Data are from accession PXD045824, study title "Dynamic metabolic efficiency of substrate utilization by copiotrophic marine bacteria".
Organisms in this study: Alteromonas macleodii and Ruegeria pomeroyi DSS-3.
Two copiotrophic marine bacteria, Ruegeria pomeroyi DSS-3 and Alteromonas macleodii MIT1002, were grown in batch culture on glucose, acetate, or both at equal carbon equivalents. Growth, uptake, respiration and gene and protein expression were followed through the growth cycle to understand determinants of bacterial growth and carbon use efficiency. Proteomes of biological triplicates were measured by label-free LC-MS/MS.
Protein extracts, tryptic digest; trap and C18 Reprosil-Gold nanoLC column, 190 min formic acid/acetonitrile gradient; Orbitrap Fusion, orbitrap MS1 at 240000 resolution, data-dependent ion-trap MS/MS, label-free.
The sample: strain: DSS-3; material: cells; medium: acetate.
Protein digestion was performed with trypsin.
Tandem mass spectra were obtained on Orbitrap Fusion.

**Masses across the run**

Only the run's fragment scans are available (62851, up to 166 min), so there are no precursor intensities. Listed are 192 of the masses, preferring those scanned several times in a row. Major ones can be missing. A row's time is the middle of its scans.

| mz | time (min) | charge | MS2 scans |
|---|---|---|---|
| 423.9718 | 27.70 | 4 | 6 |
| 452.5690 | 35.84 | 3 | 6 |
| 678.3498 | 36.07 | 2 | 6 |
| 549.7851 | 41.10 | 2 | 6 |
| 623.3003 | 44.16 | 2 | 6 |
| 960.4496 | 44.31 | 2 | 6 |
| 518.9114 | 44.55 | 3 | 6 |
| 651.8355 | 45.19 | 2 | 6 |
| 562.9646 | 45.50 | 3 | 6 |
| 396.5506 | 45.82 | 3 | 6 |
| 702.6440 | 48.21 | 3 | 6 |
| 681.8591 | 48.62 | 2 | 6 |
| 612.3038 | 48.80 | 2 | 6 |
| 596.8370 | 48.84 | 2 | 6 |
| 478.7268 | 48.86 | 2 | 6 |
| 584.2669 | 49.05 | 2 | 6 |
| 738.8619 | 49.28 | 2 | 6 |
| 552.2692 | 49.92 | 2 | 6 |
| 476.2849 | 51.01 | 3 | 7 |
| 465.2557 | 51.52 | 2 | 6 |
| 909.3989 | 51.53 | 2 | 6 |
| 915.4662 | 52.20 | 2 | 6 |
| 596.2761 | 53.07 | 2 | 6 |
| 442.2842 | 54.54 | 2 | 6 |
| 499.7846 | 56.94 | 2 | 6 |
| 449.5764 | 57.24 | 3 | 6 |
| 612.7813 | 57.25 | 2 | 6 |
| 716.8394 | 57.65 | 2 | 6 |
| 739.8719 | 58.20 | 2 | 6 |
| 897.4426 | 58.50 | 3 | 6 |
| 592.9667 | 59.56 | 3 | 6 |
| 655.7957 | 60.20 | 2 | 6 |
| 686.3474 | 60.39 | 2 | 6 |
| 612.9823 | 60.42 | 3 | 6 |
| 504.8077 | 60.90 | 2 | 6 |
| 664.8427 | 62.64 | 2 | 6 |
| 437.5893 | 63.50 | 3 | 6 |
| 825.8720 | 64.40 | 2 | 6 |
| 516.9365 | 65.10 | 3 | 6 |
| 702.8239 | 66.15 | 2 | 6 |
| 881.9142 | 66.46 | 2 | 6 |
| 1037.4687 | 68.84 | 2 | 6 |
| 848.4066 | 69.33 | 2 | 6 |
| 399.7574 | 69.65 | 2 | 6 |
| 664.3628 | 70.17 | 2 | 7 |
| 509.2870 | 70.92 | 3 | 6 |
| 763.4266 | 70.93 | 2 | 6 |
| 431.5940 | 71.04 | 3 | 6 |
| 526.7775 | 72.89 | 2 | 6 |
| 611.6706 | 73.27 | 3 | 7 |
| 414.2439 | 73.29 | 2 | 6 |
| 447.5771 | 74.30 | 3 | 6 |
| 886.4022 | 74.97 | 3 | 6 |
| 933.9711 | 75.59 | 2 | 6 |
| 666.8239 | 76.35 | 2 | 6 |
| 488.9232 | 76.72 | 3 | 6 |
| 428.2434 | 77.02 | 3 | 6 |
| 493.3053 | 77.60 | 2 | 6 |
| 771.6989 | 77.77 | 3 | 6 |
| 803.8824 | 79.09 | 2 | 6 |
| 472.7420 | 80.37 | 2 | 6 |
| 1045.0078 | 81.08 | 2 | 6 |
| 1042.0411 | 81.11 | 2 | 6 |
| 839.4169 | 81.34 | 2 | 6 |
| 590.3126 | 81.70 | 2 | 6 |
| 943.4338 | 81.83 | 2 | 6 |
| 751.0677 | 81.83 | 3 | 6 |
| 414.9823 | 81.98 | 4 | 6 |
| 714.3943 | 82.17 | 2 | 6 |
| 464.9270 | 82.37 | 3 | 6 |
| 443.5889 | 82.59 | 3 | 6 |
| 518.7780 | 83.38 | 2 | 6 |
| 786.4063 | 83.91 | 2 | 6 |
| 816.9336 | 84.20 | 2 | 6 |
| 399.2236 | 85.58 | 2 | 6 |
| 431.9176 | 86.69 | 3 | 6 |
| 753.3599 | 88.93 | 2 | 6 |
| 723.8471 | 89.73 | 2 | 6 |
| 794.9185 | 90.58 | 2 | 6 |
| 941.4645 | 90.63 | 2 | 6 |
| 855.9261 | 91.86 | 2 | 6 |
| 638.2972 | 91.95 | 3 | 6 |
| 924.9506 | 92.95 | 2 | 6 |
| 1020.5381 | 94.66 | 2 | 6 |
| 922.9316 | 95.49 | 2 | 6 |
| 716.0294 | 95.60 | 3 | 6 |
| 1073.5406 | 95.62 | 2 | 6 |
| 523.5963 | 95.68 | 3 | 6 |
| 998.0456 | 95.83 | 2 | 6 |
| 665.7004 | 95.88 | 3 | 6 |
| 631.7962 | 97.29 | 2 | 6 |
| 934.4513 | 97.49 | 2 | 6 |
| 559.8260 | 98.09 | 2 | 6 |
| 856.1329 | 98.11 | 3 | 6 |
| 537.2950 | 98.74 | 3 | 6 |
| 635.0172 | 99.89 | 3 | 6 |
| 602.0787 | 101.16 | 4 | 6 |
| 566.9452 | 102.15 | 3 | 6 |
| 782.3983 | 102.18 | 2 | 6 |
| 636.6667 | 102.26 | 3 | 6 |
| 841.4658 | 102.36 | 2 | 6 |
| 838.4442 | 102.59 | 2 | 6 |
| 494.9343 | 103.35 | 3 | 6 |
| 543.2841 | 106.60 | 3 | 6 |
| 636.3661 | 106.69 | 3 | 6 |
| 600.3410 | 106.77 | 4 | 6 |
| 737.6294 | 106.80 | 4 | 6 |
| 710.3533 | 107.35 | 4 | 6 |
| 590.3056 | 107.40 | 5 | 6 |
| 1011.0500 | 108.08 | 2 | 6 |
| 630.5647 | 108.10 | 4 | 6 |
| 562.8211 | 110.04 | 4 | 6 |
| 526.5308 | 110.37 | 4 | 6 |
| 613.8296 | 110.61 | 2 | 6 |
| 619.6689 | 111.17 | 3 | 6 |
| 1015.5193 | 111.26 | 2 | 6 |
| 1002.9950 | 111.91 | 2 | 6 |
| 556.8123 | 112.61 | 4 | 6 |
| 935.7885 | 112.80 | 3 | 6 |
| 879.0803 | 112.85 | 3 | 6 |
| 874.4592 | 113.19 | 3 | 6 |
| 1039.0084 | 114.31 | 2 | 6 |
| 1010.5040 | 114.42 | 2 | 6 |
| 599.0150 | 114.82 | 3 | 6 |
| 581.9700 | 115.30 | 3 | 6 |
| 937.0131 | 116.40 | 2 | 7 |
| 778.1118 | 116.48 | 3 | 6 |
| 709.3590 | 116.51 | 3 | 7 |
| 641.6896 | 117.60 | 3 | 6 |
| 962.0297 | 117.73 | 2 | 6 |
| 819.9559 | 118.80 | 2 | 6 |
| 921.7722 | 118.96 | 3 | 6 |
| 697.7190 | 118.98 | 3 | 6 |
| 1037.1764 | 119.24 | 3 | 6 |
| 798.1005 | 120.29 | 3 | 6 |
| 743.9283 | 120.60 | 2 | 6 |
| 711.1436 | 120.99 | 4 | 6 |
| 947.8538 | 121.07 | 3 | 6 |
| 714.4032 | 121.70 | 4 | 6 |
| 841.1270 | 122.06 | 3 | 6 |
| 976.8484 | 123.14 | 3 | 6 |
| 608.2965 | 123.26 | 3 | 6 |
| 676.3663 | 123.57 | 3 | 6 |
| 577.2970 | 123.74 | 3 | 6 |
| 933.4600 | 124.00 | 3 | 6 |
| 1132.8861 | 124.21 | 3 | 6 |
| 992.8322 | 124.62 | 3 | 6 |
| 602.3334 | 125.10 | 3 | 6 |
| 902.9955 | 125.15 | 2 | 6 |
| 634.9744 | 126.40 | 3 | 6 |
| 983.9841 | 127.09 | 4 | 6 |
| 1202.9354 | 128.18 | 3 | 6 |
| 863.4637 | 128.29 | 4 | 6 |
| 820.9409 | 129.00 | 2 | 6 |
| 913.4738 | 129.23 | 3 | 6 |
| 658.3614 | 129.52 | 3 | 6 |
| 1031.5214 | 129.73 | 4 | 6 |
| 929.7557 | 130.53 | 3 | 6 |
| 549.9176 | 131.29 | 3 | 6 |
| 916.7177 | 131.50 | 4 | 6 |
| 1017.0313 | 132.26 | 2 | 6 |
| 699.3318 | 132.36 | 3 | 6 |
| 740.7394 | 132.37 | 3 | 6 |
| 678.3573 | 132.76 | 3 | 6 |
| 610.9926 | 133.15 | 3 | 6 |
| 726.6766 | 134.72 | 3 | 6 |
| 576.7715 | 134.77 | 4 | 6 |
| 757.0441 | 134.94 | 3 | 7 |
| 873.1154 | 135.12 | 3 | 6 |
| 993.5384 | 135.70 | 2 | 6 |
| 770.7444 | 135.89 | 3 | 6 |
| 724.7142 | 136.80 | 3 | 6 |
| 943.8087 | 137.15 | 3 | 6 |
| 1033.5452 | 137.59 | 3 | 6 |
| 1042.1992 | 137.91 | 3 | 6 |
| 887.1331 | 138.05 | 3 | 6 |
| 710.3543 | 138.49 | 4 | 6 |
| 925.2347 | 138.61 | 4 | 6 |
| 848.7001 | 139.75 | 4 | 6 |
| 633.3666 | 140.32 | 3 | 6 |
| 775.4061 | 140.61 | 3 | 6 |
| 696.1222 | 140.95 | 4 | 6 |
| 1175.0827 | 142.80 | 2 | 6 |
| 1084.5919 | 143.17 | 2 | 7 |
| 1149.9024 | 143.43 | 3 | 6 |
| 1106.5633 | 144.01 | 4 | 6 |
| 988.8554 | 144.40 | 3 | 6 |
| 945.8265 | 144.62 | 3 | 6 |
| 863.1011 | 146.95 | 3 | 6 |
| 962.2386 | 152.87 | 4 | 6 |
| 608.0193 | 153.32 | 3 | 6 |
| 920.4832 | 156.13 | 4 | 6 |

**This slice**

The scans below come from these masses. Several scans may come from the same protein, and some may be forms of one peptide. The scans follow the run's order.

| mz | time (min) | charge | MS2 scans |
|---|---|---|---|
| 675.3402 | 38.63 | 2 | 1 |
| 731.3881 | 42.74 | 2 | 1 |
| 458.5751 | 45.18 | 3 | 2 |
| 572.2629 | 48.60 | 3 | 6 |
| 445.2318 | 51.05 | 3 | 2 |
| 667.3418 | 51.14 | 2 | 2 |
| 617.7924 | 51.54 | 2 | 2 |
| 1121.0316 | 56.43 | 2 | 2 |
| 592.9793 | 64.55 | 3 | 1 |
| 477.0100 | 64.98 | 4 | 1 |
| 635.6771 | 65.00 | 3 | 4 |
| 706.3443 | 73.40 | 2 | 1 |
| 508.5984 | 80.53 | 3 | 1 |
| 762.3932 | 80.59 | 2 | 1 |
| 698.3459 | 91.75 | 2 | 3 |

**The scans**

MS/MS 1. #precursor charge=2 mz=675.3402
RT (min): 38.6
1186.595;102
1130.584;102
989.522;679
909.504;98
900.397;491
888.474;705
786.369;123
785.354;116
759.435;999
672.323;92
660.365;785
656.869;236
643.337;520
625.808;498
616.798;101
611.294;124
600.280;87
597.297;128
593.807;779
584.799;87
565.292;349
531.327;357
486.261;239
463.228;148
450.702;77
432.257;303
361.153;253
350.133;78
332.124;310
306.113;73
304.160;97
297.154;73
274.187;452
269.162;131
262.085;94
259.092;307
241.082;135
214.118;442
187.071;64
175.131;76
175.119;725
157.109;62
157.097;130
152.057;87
Peak assignments: y(1) +R at 175.12; y(2) +E at 304.16; y(3) +K at 432.26; y(4) +V at 531.33; y(5) +E at 660.37; y(6) +V at 759.44; y(7) +E at 888.47; y(8) +T at 989.52; y(10)^2 +GM(ox) at 597.30; y(11)^2 +G at 625.81; b(2) +VG at 157.10; b(3) +G at 214.12; b(4) +M(ox) at 361.15; y(1)-18 at 157.11; y(5)-17 at 643.34; y(8)-18^2 at 486.26; y(10)-64^2 at 565.29; y(11)-64^2 at 593.81; y(11)-18^2 at 616.80; b(4)-64 at 297.15; internal GGM(ox) at 262.09; internal GM(ox)T at 306.11
Candidate: VGGM(ox)TEVEVKER 0.99
Source protein: Chaperonin GroEL (groEL, Q5LV15)
Probable co-eluting peptide: DSFVDNAHSNSR (2+, m/z 674.80): b(3) at 350.13; y(4) at 463.23; y(5) at 600.28; y(8) at 900.40

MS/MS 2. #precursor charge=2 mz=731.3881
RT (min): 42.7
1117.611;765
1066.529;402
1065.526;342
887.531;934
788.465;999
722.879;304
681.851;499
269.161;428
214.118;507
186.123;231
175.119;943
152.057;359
Peak assignments: y(6) at 788.47; y(7) +V at 887.53; y(9) +TE at 1117.61; y(12)^2 +GGM at 681.85; b(3) +VGG at 214.12; a(3) at 186.12; precursor-17^2 at 722.88
Candidate: VGGMTEVEVKERK 0.90
Source protein: Chaperonin GroEL (groEL, Q5LV15)

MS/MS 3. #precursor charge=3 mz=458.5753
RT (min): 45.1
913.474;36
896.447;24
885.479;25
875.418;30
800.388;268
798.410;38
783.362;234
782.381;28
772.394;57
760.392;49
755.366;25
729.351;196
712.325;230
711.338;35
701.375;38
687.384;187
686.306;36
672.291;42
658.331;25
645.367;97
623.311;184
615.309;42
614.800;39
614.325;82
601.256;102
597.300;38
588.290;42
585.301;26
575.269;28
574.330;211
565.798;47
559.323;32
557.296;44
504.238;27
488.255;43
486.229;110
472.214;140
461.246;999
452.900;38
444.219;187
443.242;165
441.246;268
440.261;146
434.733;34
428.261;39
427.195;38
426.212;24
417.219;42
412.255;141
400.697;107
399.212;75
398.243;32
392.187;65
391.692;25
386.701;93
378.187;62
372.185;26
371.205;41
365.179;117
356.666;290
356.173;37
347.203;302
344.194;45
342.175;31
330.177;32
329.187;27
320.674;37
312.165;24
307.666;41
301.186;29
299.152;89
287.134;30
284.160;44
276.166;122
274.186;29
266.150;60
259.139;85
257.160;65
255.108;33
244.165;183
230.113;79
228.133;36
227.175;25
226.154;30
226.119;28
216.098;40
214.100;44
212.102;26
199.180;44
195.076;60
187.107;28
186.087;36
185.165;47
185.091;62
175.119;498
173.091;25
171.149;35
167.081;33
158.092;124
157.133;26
Peak assignments: y(1) +R at 175.12; y(2) +T at 276.17; y(3) +A at 347.20; y(4) +N at 461.25; y(5) +L at 574.33; y(6) +A at 645.37; y(7) +D at 760.39; y(8) +D at 875.42; y(10)^2 +RV at 565.80; y(11)^2 +D at 623.31; b(5) at 614.33; b(5)^2 at 307.67; b(6) +D at 729.35; b(6)^2 at 365.18; b(7) +A at 800.39; b(7)^2 at 400.70; b(8) +L at 913.47; y(1)-17 at 158.09; y(2)-17 at 259.14; y(3)-17 at 330.18; y(4)-17 at 444.22; y(7)-17^2 at 372.19; y(11)-17^2 at 614.80; b(2)-18 at 226.12; b(5)-17 at 597.30; b(5)-17^2 at 299.15; b(6)-18 at 711.34; b(6)-17 at 712.33; b(6)-18^2 at 356.17; b(6)-17^2 at 356.67; b(7)-18 at 782.38; b(7)-17 at 783.36; b(7)-18^2 at 391.69; b(7)-17^2 at 392.19; b(8)-17 at 896.45; a(7) at 772.39; a(8) at 885.48; precursor-17^3 at 452.90; internal AT at 173.09; internal NA at 186.09; internal LN at 228.13; internal DRV at 371.21; internal DRVD at 486.23
Candidate: KDRVDDALNATR 0.99
Source protein: Chaperonin GroEL (groEL, Q5LV15)
Probable co-eluting peptide: TQGAFPAPK (2+, m/z 458.75): b(2) at 230.11; y(2) at 244.17; b(3) at 287.13; y(4) at 412.26; y(5) at 559.32; y(7) at 687.38

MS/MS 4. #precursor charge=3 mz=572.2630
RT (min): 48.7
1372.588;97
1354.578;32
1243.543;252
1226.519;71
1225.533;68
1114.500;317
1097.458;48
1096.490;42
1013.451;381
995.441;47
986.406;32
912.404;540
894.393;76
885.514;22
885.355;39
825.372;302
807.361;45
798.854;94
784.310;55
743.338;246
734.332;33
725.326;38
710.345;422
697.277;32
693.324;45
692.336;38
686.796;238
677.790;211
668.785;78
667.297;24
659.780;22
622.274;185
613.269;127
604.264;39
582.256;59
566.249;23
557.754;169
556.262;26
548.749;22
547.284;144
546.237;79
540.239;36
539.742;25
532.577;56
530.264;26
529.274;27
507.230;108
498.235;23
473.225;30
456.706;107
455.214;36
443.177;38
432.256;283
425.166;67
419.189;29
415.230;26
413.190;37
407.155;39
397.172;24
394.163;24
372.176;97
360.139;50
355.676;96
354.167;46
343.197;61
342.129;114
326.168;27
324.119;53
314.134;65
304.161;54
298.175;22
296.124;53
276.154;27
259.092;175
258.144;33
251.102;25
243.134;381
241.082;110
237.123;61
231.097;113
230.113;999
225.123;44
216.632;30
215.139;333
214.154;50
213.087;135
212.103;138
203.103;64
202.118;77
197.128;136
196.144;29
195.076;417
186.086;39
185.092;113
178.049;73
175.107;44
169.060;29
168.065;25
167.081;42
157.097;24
Peak assignments: y(2) +EK at 276.15; y(3) +R at 432.26; y(3)^2 at 216.63; y(4) +D at 547.28; y(5) +Y at 710.35; y(5)^2 at 355.68; y(6) +D at 825.37; y(6)^2 at 413.19; y(7) +S at 912.40; y(7)^2 at 456.71; y(8) +T at 1013.45; y(8)^2 at 507.23; y(9) +T at 1114.50; y(9)^2 at 557.75; y(10) +E at 1243.54; y(10)^2 at 622.27; y(11) +E at 1372.59; y(11)^2 at 686.80; y(12)^2 +I at 743.34; y(13)^2 +Q at 807.36; b(2) +TQ at 230.11; b(3) +I at 343.20; y(2)-18 at 258.14; y(3)-17 at 415.23; y(4)-18 at 529.27; y(5)-18 at 692.34; y(5)-17 at 693.32; y(7)-18 at 894.39; y(8)-18 at 995.44; y(9)-18 at 1096.49; y(9)-18^2 at 548.75; y(10)-18 at 1225.53; y(10)-17 at 1226.52; y(10)-18^2 at 613.27; y(11)-18 at 1354.58; y(11)-18^2 at 677.79; y(12)-18^2 at 734.33; y(13)-17^2 at 798.85; b(2)-18 at 212.10; b(2)-17 at 213.09; b(3)-17 at 326.17; b(4)-17 at 455.21; a(2) at 202.12; internal TT-28 at 175.11; internal TT-18 at 185.09; internal TT at 203.10; internal IE-28 at 215.14; internal IE-18 at 225.12; internal ET at 231.10; internal EE-18 at 241.08; internal IE at 243.13; internal EE at 259.09; internal EET-18 at 342.13; internal IEE-18 at 354.17; internal EET at 360.14; internal IEE at 372.18; internal IEET at 473.23
Candidate: TQIEETTSDYDREK 0.99
Source protein: Chaperonin GroEL (groEL, Q5LV15)

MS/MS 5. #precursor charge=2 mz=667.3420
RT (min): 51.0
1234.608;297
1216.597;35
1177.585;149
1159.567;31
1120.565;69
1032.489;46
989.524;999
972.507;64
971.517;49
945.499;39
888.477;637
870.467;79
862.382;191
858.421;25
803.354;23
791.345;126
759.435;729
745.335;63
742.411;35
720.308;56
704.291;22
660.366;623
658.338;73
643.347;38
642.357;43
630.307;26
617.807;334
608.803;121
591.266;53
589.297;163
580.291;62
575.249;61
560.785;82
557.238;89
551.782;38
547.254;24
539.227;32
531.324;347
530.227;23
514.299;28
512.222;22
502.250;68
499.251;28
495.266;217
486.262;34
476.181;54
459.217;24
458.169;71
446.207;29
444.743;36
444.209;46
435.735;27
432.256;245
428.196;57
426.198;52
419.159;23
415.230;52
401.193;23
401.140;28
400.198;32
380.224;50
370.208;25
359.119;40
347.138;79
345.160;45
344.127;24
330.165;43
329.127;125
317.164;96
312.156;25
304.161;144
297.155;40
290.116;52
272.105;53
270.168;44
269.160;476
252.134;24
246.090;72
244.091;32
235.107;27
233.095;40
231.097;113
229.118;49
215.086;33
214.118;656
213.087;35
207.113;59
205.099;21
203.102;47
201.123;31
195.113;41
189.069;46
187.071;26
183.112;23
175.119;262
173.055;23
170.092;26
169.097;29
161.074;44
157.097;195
Against scan 1, the neutral mass is about 16.00 Da lighter. Recurring here: scan 1's y(1), y(2), y(3), y(4), y(5), y(6), y(7) and y(8). Moved by the same mass, divided by the ion's charge: scan 1's b(4) to 345.16, y(10)^2 to 589.30, y(11)^2 to 617.81.
Peak assignments: y(1) +R at 175.12; y(2) +E at 304.16; y(3) +K at 432.26; y(4) +V at 531.32; y(5) +E at 660.37; y(6) +V at 759.44; y(6)^2 at 380.22; y(7) +E at 888.48; y(7)^2 at 444.74; y(8) +T at 989.52; y(8)^2 at 495.27; y(9) +M at 1120.57; y(9)^2 at 560.79; y(10) +G at 1177.59; y(10)^2 at 589.30; y(11) +G at 1234.61; y(11)^2 at 617.81; b(2) +VG at 157.10; b(3) +G at 214.12; b(4) +M at 345.16; b(5) +T at 446.21; b(6) +E at 575.25; b(8) +VE at 803.35; b(11) +VKE at 1159.57; b(11)^2 at 580.29; y(3)-17 at 415.23; y(4)-17 at 514.30; y(5)-18 at 642.36; y(6)-17 at 742.41; y(7)-18 at 870.47; y(7)-18^2 at 435.74; y(8)-18 at 971.52; y(8)-17 at 972.51; y(8)-18^2 at 486.26; y(9)-18^2 at 551.78; y(11)-18 at 1216.60; y(11)-18^2 at 608.80; b(5)-18 at 428.20; b(6)-18 at 557.24; a(4) at 317.16; a(6) at 547.25; precursor-18^2 at 658.34; internal GM-28 at 161.07; internal GM at 189.07; internal EV-28 at 201.12; internal TE-28 at 203.10; internal MT-28 at 205.10; internal TE-18 at 213.09; internal MT-18 at 215.09; internal EV at 229.12; internal TE at 231.10; internal MT at 233.10; internal GGM at 246.09; internal GMT-18 at 272.11; internal GMT at 290.12; internal TEV-18 at 312.16; internal TEV at 330.17; internal GGMT at 347.14; internal GMTE at 419.16
Candidate: VGGMTEVEVKER 0.99
Source protein: Chaperonin GroEL (groEL, Q5LV15)
Probable co-eluting peptide: DGEGLAAEC(cam)AQGR (2+, m/z 667.29): b(2) at 173.06; b(4) at 359.12; y(5) at 591.27; y(6) at 720.31; y(7) at 791.35; y(8) at 862.38; y(10) at 1032.49

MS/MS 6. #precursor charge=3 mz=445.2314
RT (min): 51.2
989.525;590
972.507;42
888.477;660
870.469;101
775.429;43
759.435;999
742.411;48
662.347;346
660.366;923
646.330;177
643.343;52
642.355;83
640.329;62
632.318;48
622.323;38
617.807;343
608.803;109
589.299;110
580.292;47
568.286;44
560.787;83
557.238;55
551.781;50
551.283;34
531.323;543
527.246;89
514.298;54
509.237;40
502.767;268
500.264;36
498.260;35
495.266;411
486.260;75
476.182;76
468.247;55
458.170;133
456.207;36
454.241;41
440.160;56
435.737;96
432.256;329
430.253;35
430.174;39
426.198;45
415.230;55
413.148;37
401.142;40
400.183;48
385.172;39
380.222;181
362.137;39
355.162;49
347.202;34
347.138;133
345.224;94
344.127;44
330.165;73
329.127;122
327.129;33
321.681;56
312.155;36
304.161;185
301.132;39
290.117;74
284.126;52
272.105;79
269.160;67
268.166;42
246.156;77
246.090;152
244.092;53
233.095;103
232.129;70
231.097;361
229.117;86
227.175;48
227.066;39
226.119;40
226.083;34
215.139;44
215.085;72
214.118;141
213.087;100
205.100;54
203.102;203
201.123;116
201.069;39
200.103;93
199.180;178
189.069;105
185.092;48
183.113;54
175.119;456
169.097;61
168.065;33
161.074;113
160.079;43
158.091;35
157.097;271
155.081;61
The same neutral mass as scan 5, in a different charge state and at about the same time. Recurring here: that scan's y(6), y(6)^2, y(7), y(8), y(8)^2, y(9)^2, y(10)^2 and y(11)^2.
Peak assignments: y(1) +R at 175.12; y(2) +E at 304.16; y(3) +K at 432.26; y(4) +V at 531.32; y(5) +E at 660.37; y(6) +V at 759.44; y(6)^2 at 380.22; y(7) +E at 888.48; y(8) +T at 989.53; y(8)^2 at 495.27; y(9)^2 +M at 560.79; y(10)^2 +G at 589.30; y(11)^2 +G at 617.81; b(2) +VG at 157.10; b(3) +G at 214.12; b(11)^2 at 580.29; y(1)-17 at 158.09; y(3)-17 at 415.23; y(4)-17 at 514.30; y(5)-18 at 642.36; y(5)-17 at 643.34; y(5)-18^2 at 321.68; y(6)-17 at 742.41; y(7)-18 at 870.47; y(7)-18^2 at 435.74; y(8)-17 at 972.51; y(8)-18^2 at 486.26; y(9)-18^2 at 551.78; y(11)-18^2 at 608.80; b(6)-18 at 557.24; internal GM-28 at 161.07; internal GM at 189.07; internal EV-28 at 201.12; internal TE-28 at 203.10; internal MT-28 at 205.10; internal TE-18 at 213.09; internal MT-18 at 215.09; internal EV at 229.12; internal TE at 231.10; internal MT at 233.10; internal GGM at 246.09; internal GMT-18 at 272.11; internal GMT at 290.12; internal TEV-18 at 312.16; internal TEV at 330.17; internal MTE-18 at 344.13; internal GGMT at 347.14; internal MTE at 362.14
Candidate: VGGMTEVEVKER 0.99
Source protein: Chaperonin GroEL (groEL, Q5LV15)

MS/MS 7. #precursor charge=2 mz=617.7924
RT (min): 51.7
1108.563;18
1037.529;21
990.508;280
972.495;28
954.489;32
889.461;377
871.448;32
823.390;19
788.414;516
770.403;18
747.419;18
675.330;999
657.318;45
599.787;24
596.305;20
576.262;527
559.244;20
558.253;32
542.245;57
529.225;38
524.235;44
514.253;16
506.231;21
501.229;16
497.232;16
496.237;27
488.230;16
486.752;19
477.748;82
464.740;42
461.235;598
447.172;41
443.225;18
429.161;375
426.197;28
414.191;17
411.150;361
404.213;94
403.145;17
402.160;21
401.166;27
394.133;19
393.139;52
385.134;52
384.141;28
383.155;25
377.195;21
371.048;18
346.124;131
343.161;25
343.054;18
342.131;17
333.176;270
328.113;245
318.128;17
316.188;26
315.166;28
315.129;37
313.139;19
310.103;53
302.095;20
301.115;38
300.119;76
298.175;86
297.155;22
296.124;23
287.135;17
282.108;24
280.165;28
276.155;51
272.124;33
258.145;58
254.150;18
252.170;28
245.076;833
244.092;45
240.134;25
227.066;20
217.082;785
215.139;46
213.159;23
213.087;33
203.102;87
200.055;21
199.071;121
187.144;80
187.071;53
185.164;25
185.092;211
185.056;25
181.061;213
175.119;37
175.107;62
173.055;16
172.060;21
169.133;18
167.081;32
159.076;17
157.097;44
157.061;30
Peak assignments: y(2) +EK at 276.16; y(3) +G at 333.18; y(4) +A at 404.21; y(5) +G at 461.24; y(6) +D at 576.26; y(7) +V at 675.33; y(8) +I at 788.41; y(9) +T at 889.46; y(10) +T at 990.51; b(2) +DE at 245.08; b(3) +T at 346.12; b(4) +T at 447.17; y(2)-18 at 258.15; y(3)-18 at 315.17; y(5)-18 at 443.23; y(6)-18 at 558.25; y(7)-18 at 657.32; y(8)-18 at 770.40; y(9)-18 at 871.45; y(10)-18 at 972.50; y(10)-18^2 at 486.75; b(2)-18 at 227.07; b(3)-18 at 328.11; b(4)-18 at 429.16; b(5)-18 at 542.25; a(2) at 217.08; a(3) at 318.13; internal GE-28 at 159.08; internal DG at 173.06; internal TT-28 at 175.11; internal TT-18 at 185.09; internal IV-28 at 185.16; internal GE at 187.07; internal TI-28 at 187.14; internal TT at 203.10; internal IV at 213.16; internal TI at 215.14; internal DGA at 244.09; internal VDG at 272.12; internal TTI-18 at 298.18; internal DGAG at 301.12; internal GAGE at 315.13; internal TTI at 316.19; internal VDGA at 343.16
Candidate: DETTIVDGAGEK 0.99
Source protein: Chaperonin GroEL (groEL, Q5LV15)

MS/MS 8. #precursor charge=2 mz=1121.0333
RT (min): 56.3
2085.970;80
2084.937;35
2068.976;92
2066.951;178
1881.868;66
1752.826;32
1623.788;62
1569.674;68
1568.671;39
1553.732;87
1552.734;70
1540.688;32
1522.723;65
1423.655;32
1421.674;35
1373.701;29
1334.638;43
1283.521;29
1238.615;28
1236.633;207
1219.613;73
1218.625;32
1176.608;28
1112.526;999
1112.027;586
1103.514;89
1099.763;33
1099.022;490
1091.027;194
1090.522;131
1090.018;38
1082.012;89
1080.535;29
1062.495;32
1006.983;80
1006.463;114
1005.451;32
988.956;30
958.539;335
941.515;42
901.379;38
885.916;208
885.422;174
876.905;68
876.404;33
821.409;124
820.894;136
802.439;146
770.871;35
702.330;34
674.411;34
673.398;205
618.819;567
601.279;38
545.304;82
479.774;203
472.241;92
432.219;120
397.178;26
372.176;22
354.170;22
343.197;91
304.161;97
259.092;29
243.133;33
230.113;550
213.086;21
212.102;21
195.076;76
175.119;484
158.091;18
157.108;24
Compared with scan 4, this peptide measures about 526.28 Da heavier. Recurring here: scan 4's b(2) and b(3). Shifted by that mass, divided by the ion's charge: that scan's y(2) to 802.44 (y(6) here), y(3) to 958.54 (y(7) here), y(5) to 1236.63 (y(9) here), y(5)^2 to 618.82 (y(9)^2 here), y(9)^2 to 820.89 (y(13)^2 here).
Peak assignments: y(1) +R at 175.12; y(2) +E at 304.16; y(3) +Q at 432.22; y(4) +L at 545.30; y(5) +K at 673.40; y(6) +E at 802.44; y(7) +R at 958.54; y(9) +YD at 1236.63; y(9)^2 at 618.82; y(13)^2 at 820.89; y(14)^2 +E at 885.42; b(2) +TQ at 230.11; b(3) +I at 343.20; b(4) +E at 472.24; b(5) +E at 601.28; b(6) +T at 702.33; b(11) at 1283.52; b(13) +RE at 1568.67; b(17) at 2066.95; y(1)-18 at 157.11; y(1)-17 at 158.09; y(7)-17 at 941.52; y(9)-18 at 1218.63; y(9)-17 at 1219.61; y(10)-17 at 1334.64; y(11)-17 at 1421.67; y(12)-17 at 1522.72; y(14)-18^2 at 876.40; y(14)-17^2 at 876.91; b(2)-18 at 212.10; b(2)-17 at 213.09; precursor-18^2 at 1112.03; precursor-17^2 at 1112.53; internal IE at 243.13; internal EE at 259.09; internal IEE at 372.18; y(14)^2 13C at 885.92; b(13) 13C at 1569.67
Candidate: TQIEETTSDYDREKLQER 0.99
Source protein: Chaperonin GroEL (groEL, Q5LV15)

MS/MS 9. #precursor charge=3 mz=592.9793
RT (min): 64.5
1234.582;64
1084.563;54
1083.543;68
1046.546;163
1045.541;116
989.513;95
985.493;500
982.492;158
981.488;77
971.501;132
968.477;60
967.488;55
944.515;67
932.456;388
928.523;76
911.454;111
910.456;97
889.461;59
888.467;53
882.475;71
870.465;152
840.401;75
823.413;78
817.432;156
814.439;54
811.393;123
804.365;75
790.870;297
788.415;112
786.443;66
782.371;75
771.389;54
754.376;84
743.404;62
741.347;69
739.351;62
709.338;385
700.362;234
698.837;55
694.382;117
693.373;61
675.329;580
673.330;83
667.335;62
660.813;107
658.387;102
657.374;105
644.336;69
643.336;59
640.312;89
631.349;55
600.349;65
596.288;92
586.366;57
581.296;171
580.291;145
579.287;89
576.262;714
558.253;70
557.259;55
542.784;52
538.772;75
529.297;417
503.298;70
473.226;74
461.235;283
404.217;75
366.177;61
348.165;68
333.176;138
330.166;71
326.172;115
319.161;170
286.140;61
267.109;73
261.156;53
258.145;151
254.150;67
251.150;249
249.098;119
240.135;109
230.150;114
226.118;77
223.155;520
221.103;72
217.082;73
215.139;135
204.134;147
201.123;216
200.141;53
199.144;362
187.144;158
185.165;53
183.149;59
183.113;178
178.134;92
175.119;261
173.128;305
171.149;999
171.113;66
Compared with scan 7, this peptide measures about 542.35 Da heavier. The peaks in common include that scan's y(3), y(4), y(5), y(6), y(7), y(8) and y(9). Shifted by that mass: that scan's b(3) to 888.47 (b(8) here), b(4) to 989.51 (b(9) here).
Peak assignments: y(3) +GEK at 333.18; y(4) +A at 404.22; y(5) +G at 461.24; y(6) +D at 576.26; y(7) +V at 675.33; y(8) +I at 788.42; y(9) +T at 889.46; y(12) +DET at 1234.58; b(2) +IS at 201.12; b(8) at 888.47; b(9) +T at 989.51; y(2)-18 at 258.15; y(6)-18 at 558.25; y(8)-17 at 771.39; y(13)-17^2 at 673.33; y(16)-18^2 at 823.41; b(2)-18 at 183.11; b(8)-18 at 870.47; b(9)-18 at 971.50; a(2) at 173.13
Candidate: ISITKDETTIVDGAGEK 0.99
Source protein: Chaperonin GroEL (groEL, Q5LV15)

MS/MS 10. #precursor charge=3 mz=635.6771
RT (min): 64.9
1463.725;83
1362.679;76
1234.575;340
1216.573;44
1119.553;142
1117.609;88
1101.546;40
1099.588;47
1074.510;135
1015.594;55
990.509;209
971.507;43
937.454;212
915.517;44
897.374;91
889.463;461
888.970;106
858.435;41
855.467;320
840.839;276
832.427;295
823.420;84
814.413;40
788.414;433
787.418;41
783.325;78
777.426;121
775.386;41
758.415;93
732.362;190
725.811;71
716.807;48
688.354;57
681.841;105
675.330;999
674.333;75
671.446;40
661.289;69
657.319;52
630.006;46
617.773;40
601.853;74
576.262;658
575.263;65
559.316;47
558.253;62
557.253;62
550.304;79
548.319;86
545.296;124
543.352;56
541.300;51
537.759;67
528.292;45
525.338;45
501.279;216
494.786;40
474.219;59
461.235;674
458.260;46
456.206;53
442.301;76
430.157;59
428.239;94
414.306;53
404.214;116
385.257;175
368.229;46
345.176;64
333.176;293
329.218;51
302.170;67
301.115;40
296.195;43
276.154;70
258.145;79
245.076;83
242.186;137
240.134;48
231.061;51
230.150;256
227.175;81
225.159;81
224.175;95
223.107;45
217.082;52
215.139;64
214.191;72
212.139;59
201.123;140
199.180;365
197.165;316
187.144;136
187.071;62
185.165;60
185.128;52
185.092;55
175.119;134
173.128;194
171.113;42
Relative to scan 9, this peptide measures about 128.09 Da heavier. Recurring here: scan 9's y(3), y(4), y(5), y(6), y(7), y(8), y(9) and y(12). Shifted by that mass: scan 9's b(2) to 329.22 (b(3) here), b(9) to 1117.61 (b(10) here).
Peak assignments: y(2) +EK at 276.15; y(3) +G at 333.18; y(4) +A at 404.21; y(5) +G at 461.24; y(6) +D at 576.26; y(7) +V at 675.33; y(8) +I at 788.41; y(9) +T at 889.46; y(10) +T at 990.51; y(11) +E at 1119.55; y(12) +D at 1234.58; y(13) +K at 1362.68; y(13)^2 at 681.84; y(14) +T at 1463.73; y(14)^2 at 732.36; y(16)^2 +SI at 832.43; y(17)^2 +I at 888.97; b(2) +KI at 242.19; b(3) +S at 329.22; b(4) +I at 442.30; b(5) +T at 543.35; b(6) +K at 671.45; b(8) +DE at 915.52; b(8)^2 at 458.26; b(10) +TT at 1117.61; b(10)^2 at 559.32; y(2)-18 at 258.15; y(6)-18 at 558.25; y(7)-18 at 657.32; y(11)-18 at 1101.55; y(12)-18 at 1216.57; y(16)-18^2 at 823.42; b(2)-18 at 224.18; b(2)-17 at 225.16; b(5)-18 at 525.34; b(10)-18 at 1099.59; b(10)-18^2 at 550.30; a(2) at 214.19; a(4) at 414.31; precursor-17^3 at 630.01; internal IS-28 at 173.13; internal GE at 187.07; internal IT-28 at 187.14; internal IS at 201.12; internal TK-18 at 212.14; internal IT at 215.14; internal DE-28 at 217.08; internal TK at 230.15; internal DE at 245.08; internal DGAG at 301.12; internal SIT at 302.17; internal TKD at 345.18; internal TKDE at 474.22
Candidate: KISITKDETTIVDGAGEK 0.99
Source protein: Chaperonin GroEL (groEL, Q5LV15)

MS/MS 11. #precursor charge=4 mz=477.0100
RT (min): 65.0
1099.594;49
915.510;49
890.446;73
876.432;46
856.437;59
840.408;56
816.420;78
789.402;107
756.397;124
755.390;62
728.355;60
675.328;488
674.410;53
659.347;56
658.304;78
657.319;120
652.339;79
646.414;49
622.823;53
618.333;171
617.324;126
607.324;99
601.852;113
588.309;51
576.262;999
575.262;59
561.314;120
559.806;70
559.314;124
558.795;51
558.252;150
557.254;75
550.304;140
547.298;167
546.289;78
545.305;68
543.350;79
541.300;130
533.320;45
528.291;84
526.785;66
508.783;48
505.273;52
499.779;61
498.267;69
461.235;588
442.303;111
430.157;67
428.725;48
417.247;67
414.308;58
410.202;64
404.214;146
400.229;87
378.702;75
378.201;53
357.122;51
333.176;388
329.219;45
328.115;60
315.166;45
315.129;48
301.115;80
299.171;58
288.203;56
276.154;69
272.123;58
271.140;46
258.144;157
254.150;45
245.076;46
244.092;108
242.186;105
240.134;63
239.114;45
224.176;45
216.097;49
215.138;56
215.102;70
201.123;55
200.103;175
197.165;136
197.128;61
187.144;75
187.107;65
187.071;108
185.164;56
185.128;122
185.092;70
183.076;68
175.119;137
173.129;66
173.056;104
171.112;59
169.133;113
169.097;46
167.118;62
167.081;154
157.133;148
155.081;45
Same neutral mass as scan 10, at another charge and at about the same time. The peaks in common include scan 10's b(8), b(10)^2, y(2), y(3), y(4), y(5), y(6) and y(7).
Peak assignments: y(2) +EK at 276.15; y(3) +G at 333.18; y(4) +A at 404.21; y(5) +G at 461.24; y(6) +D at 576.26; y(7) +V at 675.33; b(2) +KI at 242.19; b(3) +S at 329.22; b(4) +I at 442.30; b(5) +T at 543.35; b(8) +KDE at 915.51; b(9)^2 +T at 508.78; b(10)^2 +T at 559.31; y(2)-18 at 258.14; y(3)-18 at 315.17; y(6)-18 at 558.25; y(7)-18 at 657.32; y(7)-17 at 658.30; b(2)-18 at 224.18; b(9)-18^2 at 499.78; b(10)-18 at 1099.59; b(10)-18^2 at 550.30; a(4) at 414.31; internal DG at 173.06; internal IS-28 at 173.13; internal GE at 187.07; internal VD-28 at 187.11; internal IT-28 at 187.14; internal IT-18 at 197.13; internal IS at 201.12; internal VD at 215.10; internal IT at 215.14; internal DGA at 244.09; internal DE at 245.08; internal VDG at 272.12; internal DGAG at 301.12; internal GAGE at 315.13
Candidate: KISITKDETTIVDGAGEK 0.99
Source protein: Chaperonin GroEL (groEL, Q5LV15)
Probable co-eluting peptide: AQVAGAIAQAEAAQK (3+, m/z 476.26): b(2) at 200.10; b(3) at 299.17; y(4) at 417.25; b(6) at 498.27; y(5) at 546.29; y(6) at 617.32; y(8) at 816.42

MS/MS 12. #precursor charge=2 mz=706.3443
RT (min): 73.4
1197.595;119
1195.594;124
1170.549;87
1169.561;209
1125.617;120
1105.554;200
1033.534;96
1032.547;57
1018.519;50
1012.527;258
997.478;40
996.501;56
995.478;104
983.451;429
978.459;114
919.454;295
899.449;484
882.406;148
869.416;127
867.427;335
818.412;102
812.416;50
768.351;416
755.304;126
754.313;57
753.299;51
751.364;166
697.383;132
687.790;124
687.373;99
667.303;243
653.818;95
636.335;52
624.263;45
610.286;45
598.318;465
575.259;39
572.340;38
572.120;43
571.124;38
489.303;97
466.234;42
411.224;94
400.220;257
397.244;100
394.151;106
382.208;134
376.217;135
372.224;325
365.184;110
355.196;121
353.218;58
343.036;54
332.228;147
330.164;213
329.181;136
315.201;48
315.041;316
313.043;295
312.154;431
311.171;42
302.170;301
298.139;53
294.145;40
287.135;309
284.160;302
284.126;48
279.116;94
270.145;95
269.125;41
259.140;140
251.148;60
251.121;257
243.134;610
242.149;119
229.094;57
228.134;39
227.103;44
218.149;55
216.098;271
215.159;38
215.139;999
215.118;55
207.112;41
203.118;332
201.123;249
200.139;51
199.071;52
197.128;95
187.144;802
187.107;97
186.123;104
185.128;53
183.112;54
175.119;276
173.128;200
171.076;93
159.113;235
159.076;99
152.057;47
Peak assignments: y(2) +AK at 218.15; y(4) +GT at 376.22; y(5) +L at 489.30; y(6) +M(ox) at 636.34; y(7) +D at 751.36; y(8) +M at 882.41; y(9) +T at 983.45; y(11) +SV at 1169.56; b(2) +LE at 243.13; b(3) +S at 330.16; y(2)-18 at 200.14; y(2)-17 at 201.12; y(6)-64 at 572.34; y(8)-64 at 818.41; y(9)-64 at 919.45; y(10)-64 at 1018.52; y(11)-64 at 1105.55; b(3)-18 at 312.15; b(4)-18 at 411.22; a(2) at 215.14; a(3) at 302.17
Candidate: LESVTMDM(ox)LGTAK 0.99
Source protein: Chaperonin GroEL (groEL, Q5LV15)
Probable co-eluting peptide: TLSLQVTGGSTSMK (2+, m/z 705.37): y(3) at 365.18; y(4) at 466.23; y(6) at 610.29; y(7) at 667.30; y(8) at 768.35; y(9) at 867.43; y(10) at 995.48; y(12) at 1195.59

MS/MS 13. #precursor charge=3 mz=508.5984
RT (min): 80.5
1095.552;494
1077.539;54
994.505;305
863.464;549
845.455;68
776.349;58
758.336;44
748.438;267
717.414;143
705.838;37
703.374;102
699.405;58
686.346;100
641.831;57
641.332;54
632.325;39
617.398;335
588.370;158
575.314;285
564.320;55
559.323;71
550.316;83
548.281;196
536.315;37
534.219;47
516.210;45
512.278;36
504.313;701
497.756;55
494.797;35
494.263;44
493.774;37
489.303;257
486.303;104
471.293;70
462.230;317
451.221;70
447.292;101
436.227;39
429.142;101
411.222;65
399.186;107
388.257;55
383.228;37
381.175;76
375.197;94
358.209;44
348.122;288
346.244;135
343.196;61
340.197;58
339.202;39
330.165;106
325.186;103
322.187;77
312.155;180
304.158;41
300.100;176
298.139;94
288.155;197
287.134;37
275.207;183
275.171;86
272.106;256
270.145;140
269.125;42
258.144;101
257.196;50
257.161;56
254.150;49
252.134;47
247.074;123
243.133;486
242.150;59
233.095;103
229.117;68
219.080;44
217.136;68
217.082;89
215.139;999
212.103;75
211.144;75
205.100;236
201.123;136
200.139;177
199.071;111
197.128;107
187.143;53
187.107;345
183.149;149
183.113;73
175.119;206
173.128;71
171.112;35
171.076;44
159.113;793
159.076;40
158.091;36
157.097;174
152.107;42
Against scan 12, the neutral mass is about 112.10 Da heavier. The peaks in common include that scan's b(2) and b(3). Shifted by that mass: scan 12's y(6) to 748.44 (y(7) here), y(7) to 863.46 (y(8) here), y(8) to 994.51 (y(9) here), y(9) to 1095.55 (y(10) here).
Peak assignments: y(2) +KK at 275.21; y(3) +A at 346.24; y(4) +T at 447.29; y(5) +G at 504.31; y(6) +L at 617.40; y(7) +M at 748.44; y(8) +D at 863.46; y(9) +M at 994.51; y(9)^2 at 497.76; y(10) +T at 1095.55; y(10)^2 at 548.28; y(12)^2 +SV at 641.33; b(2) +LE at 243.13; b(3) +S at 330.17; b(7) at 776.35; y(2)-18 at 257.20; y(5)-18 at 486.30; y(8)-18 at 845.46; y(10)-18 at 1077.54; y(12)-18^2 at 632.33; b(3)-18 at 312.16; b(4)-18 at 411.22; b(7)-18 at 758.34; a(2) at 215.14; internal GT at 159.08; internal SV-28 at 159.11; internal LG at 171.11; internal VT-28 at 173.13; internal VT-18 at 183.11; internal SV at 187.11; internal ES-18 at 199.07; internal AK at 200.14; internal VT at 201.12; internal TM-28 at 205.10; internal ES at 217.08; internal MD-28 at 219.08; internal TM at 233.10; internal MD at 247.07; internal SVT-18 at 270.15; internal SVT at 288.16; internal LGTA at 343.20; internal TMD at 348.12; internal GTAK at 358.21; y(12)^2 13C at 641.83
Candidate: LESVTMDMLGTAKK 0.99
Source protein: Chaperonin GroEL (groEL, Q5LV15)

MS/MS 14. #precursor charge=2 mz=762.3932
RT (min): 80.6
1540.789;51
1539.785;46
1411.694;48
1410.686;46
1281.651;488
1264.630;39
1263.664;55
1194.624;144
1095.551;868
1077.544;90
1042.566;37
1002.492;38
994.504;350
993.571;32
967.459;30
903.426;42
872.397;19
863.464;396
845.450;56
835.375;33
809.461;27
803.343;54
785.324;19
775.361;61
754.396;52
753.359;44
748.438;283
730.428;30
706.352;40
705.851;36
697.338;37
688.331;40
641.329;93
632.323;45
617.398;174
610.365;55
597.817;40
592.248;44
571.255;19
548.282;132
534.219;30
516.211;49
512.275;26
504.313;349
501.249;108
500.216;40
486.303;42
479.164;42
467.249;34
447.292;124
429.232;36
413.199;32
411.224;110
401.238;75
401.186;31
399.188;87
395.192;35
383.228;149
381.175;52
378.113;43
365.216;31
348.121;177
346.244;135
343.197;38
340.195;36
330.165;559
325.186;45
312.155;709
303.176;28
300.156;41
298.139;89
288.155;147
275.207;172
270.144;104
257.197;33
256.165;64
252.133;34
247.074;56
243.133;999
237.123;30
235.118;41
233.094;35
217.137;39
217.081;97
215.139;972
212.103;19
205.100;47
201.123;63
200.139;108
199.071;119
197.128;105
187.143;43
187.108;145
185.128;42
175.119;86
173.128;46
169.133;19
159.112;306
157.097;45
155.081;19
The same neutral mass as scan 13, at another charge and at about the same time. Shared peaks include that scan's y(5), y(6), y(7), y(8), y(9), y(10), y(10)^2 and y(12)^2.
Peak assignments: y(2) +KK at 275.21; y(3) +A at 346.24; y(4) +T at 447.29; y(5) +G at 504.31; y(6) +L at 617.40; y(7) +M at 748.44; y(8) +D at 863.46; y(9) +M at 994.50; y(10) +T at 1095.55; y(10)^2 at 548.28; y(11) +V at 1194.62; y(11)^2 at 597.82; y(12) +S at 1281.65; y(12)^2 at 641.33; y(13) +E at 1410.69; y(13)^2 at 705.85; b(2) +LE at 243.13; b(3) +S at 330.17; b(4) +V at 429.23; y(2)-18 at 257.20; y(5)-18 at 486.30; y(7)-18 at 730.43; y(8)-18 at 845.45; y(10)-18 at 1077.54; y(12)-17 at 1264.63; y(12)-18^2 at 632.32; y(13)-17^2 at 697.34; b(3)-18 at 312.16; b(4)-18 at 411.22; b(5)-18 at 512.28; a(2) at 215.14; a(4) at 401.24; internal SV-28 at 159.11; internal VT-28 at 173.13; internal SV at 187.11; internal ES-18 at 199.07; internal AK at 200.14; internal VT at 201.12; internal TM-28 at 205.10; internal ES at 217.08; internal TM at 233.09; internal MD at 247.07; internal SVT-18 at 270.14; internal SVT at 288.16; internal LGTA at 343.20; internal TMD at 348.12; internal MDM at 378.11; internal TMDM at 479.16; y(13)^2 13C at 706.35; y(13) 13C at 1411.69
Candidate: LESVTMDMLGTAKK 0.99
Source protein: Chaperonin GroEL (groEL, Q5LV15)

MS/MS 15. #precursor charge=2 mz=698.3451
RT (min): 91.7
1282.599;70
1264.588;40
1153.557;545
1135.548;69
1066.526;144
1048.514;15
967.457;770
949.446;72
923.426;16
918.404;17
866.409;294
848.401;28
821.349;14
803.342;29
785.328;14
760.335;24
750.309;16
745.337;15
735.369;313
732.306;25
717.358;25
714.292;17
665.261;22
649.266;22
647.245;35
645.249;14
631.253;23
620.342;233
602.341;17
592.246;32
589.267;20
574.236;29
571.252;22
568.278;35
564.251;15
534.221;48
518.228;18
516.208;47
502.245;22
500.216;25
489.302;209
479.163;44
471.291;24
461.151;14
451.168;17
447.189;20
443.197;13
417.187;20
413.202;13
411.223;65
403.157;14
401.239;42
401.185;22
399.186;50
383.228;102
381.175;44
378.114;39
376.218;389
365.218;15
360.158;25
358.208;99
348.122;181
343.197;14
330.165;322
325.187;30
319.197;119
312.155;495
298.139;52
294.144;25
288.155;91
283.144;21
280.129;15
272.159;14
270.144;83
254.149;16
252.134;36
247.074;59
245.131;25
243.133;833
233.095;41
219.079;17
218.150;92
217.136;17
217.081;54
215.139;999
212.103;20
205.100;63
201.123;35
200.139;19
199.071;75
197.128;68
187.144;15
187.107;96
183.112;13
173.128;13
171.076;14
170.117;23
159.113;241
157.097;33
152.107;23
Against scan 12, the neutral mass is about 16.00 Da lighter. The peaks in common include that scan's b(2), b(3), y(2), y(4) and y(5). Shifted by that mass: scan 12's y(6) to 620.34, y(7) to 735.37, y(8) to 866.41, y(9) to 967.46, y(11) to 1153.56.
Peak assignments: y(2) +AK at 218.15; y(3) +T at 319.20; y(4) +G at 376.22; y(5) +L at 489.30; y(6) +M at 620.34; y(7) +D at 735.37; y(8) +M at 866.41; y(9) +T at 967.46; y(10) +V at 1066.53; y(11) +S at 1153.56; y(12) +E at 1282.60; b(2) +LE at 243.13; b(3) +S at 330.17; y(2)-18 at 200.14; y(2)-17 at 201.12; y(4)-18 at 358.21; y(5)-18 at 471.29; y(7)-18 at 717.36; y(8)-18 at 848.40; y(9)-18 at 949.45; y(10)-18 at 1048.51; y(11)-18 at 1135.55; y(11)-18^2 at 568.28; y(12)-18 at 1264.59; b(3)-18 at 312.16; b(4)-18 at 411.22; a(2) at 215.14; internal SV-28 at 159.11; internal SV at 187.11; internal ES-18 at 199.07; internal TM-28 at 205.10; internal ES at 217.08; internal ML-28 at 217.14; internal MD-28 at 219.08; internal TM at 233.10; internal ML at 245.13; internal MD at 247.07; internal LGT-18 at 254.15; internal SVT-18 at 270.14; internal LGT at 272.16; internal SVT at 288.16; internal LGTA at 343.20; internal TMD at 348.12; internal DML at 360.16; internal MDM at 378.11; internal VTMD at 447.19; internal TMDM at 479.16
Candidate: LESVTMDMLGTAK 0.99
Source protein: Chaperonin GroEL (groEL, Q5LV15)

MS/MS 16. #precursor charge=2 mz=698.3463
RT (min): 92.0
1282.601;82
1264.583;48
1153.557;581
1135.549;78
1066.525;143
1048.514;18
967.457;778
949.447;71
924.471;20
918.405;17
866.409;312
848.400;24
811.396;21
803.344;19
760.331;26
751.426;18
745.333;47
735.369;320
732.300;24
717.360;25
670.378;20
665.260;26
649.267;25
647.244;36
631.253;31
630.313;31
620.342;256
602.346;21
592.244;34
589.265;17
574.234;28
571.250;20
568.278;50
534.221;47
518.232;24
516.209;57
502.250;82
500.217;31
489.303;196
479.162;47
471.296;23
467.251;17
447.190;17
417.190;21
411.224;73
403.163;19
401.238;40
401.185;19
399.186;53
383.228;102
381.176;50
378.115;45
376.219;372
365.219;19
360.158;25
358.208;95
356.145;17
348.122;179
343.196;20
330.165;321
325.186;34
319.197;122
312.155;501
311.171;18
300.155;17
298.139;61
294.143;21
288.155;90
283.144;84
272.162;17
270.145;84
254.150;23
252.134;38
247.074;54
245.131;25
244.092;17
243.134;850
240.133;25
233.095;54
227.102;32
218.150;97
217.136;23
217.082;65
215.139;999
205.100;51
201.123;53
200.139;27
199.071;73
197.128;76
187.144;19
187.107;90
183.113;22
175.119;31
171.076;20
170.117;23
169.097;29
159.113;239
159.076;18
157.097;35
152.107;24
The same precursor as scan 15 and at about the same time. The peaks in common include that scan's y(5), y(6), y(7), y(8), y(9), y(10), y(11) and y(12).
Peak assignments: y(2) +AK at 218.15; y(3) +T at 319.20; y(4) +G at 376.22; y(5) +L at 489.30; y(6) +M at 620.34; y(7) +D at 735.37; y(8) +M at 866.41; y(9) +T at 967.46; y(10) +V at 1066.53; y(11) +S at 1153.56; y(12) +E at 1282.60; b(2) +LE at 243.13; b(3) +S at 330.17; y(2)-18 at 200.14; y(2)-17 at 201.12; y(4)-18 at 358.21; y(5)-18 at 471.30; y(7)-18 at 717.36; y(8)-18 at 848.40; y(9)-18 at 949.45; y(10)-18 at 1048.51; y(11)-18 at 1135.55; y(11)-18^2 at 568.28; y(12)-18 at 1264.58; b(3)-18 at 312.16; b(4)-18 at 411.22; a(2) at 215.14; internal GT at 159.08; internal SV-28 at 159.11; internal SV-18 at 169.10; internal SV at 187.11; internal ES-18 at 199.07; internal TM-28 at 205.10; internal ES at 217.08; internal ML-28 at 217.14; internal TM at 233.10; internal ML at 245.13; internal MD at 247.07; internal LGT-18 at 254.15; internal SVT-18 at 270.15; internal LGT at 272.16; internal SVT at 288.16; internal LGTA at 343.20; internal TMD at 348.12; internal DML at 360.16; internal MDM at 378.12; internal VTMD at 447.19; internal TMDM at 479.16
Candidate: LESVTMDMLGTAK 0.99
Source protein: Chaperonin GroEL (groEL, Q5LV15)

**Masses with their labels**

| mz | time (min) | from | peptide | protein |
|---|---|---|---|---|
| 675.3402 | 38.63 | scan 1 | VGGM(ox)TEVEVKER | groEL |
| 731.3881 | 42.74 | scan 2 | VGGMTEVEVKERK | groEL |
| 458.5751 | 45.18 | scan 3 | KDRVDDALNATR | groEL |
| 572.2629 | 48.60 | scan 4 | TQIEETTSDYDREK | groEL |
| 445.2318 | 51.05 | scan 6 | VGGMTEVEVKER | groEL |
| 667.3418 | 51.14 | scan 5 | VGGMTEVEVKER | groEL |
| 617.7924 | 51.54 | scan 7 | DETTIVDGAGEK | groEL |
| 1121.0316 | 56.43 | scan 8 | TQIEETTSDYDREKLQER | groEL |
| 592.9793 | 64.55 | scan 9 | ISITKDETTIVDGAGEK | groEL |
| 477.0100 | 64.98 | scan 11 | KISITKDETTIVDGAGEK | groEL |
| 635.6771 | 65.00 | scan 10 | KISITKDETTIVDGAGEK | groEL |
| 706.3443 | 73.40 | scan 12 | LESVTMDM(ox)LGTAK | groEL |
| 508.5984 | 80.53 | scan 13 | LESVTMDMLGTAKK | groEL |
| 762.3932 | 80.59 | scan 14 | LESVTMDMLGTAKK | groEL |
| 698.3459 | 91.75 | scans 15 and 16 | LESVTMDMLGTAK | groEL |

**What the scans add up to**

- Scans 1, 2, 3, 4, 5, 6, 7, 8, 9, 10, 11, 12, 13, 14, 15 and 16: 10 peptides of Chaperonin GroEL (groEL, Q5LV15). These scans cover residues 309-339, 351-368 and 381-404 of its 546 residues.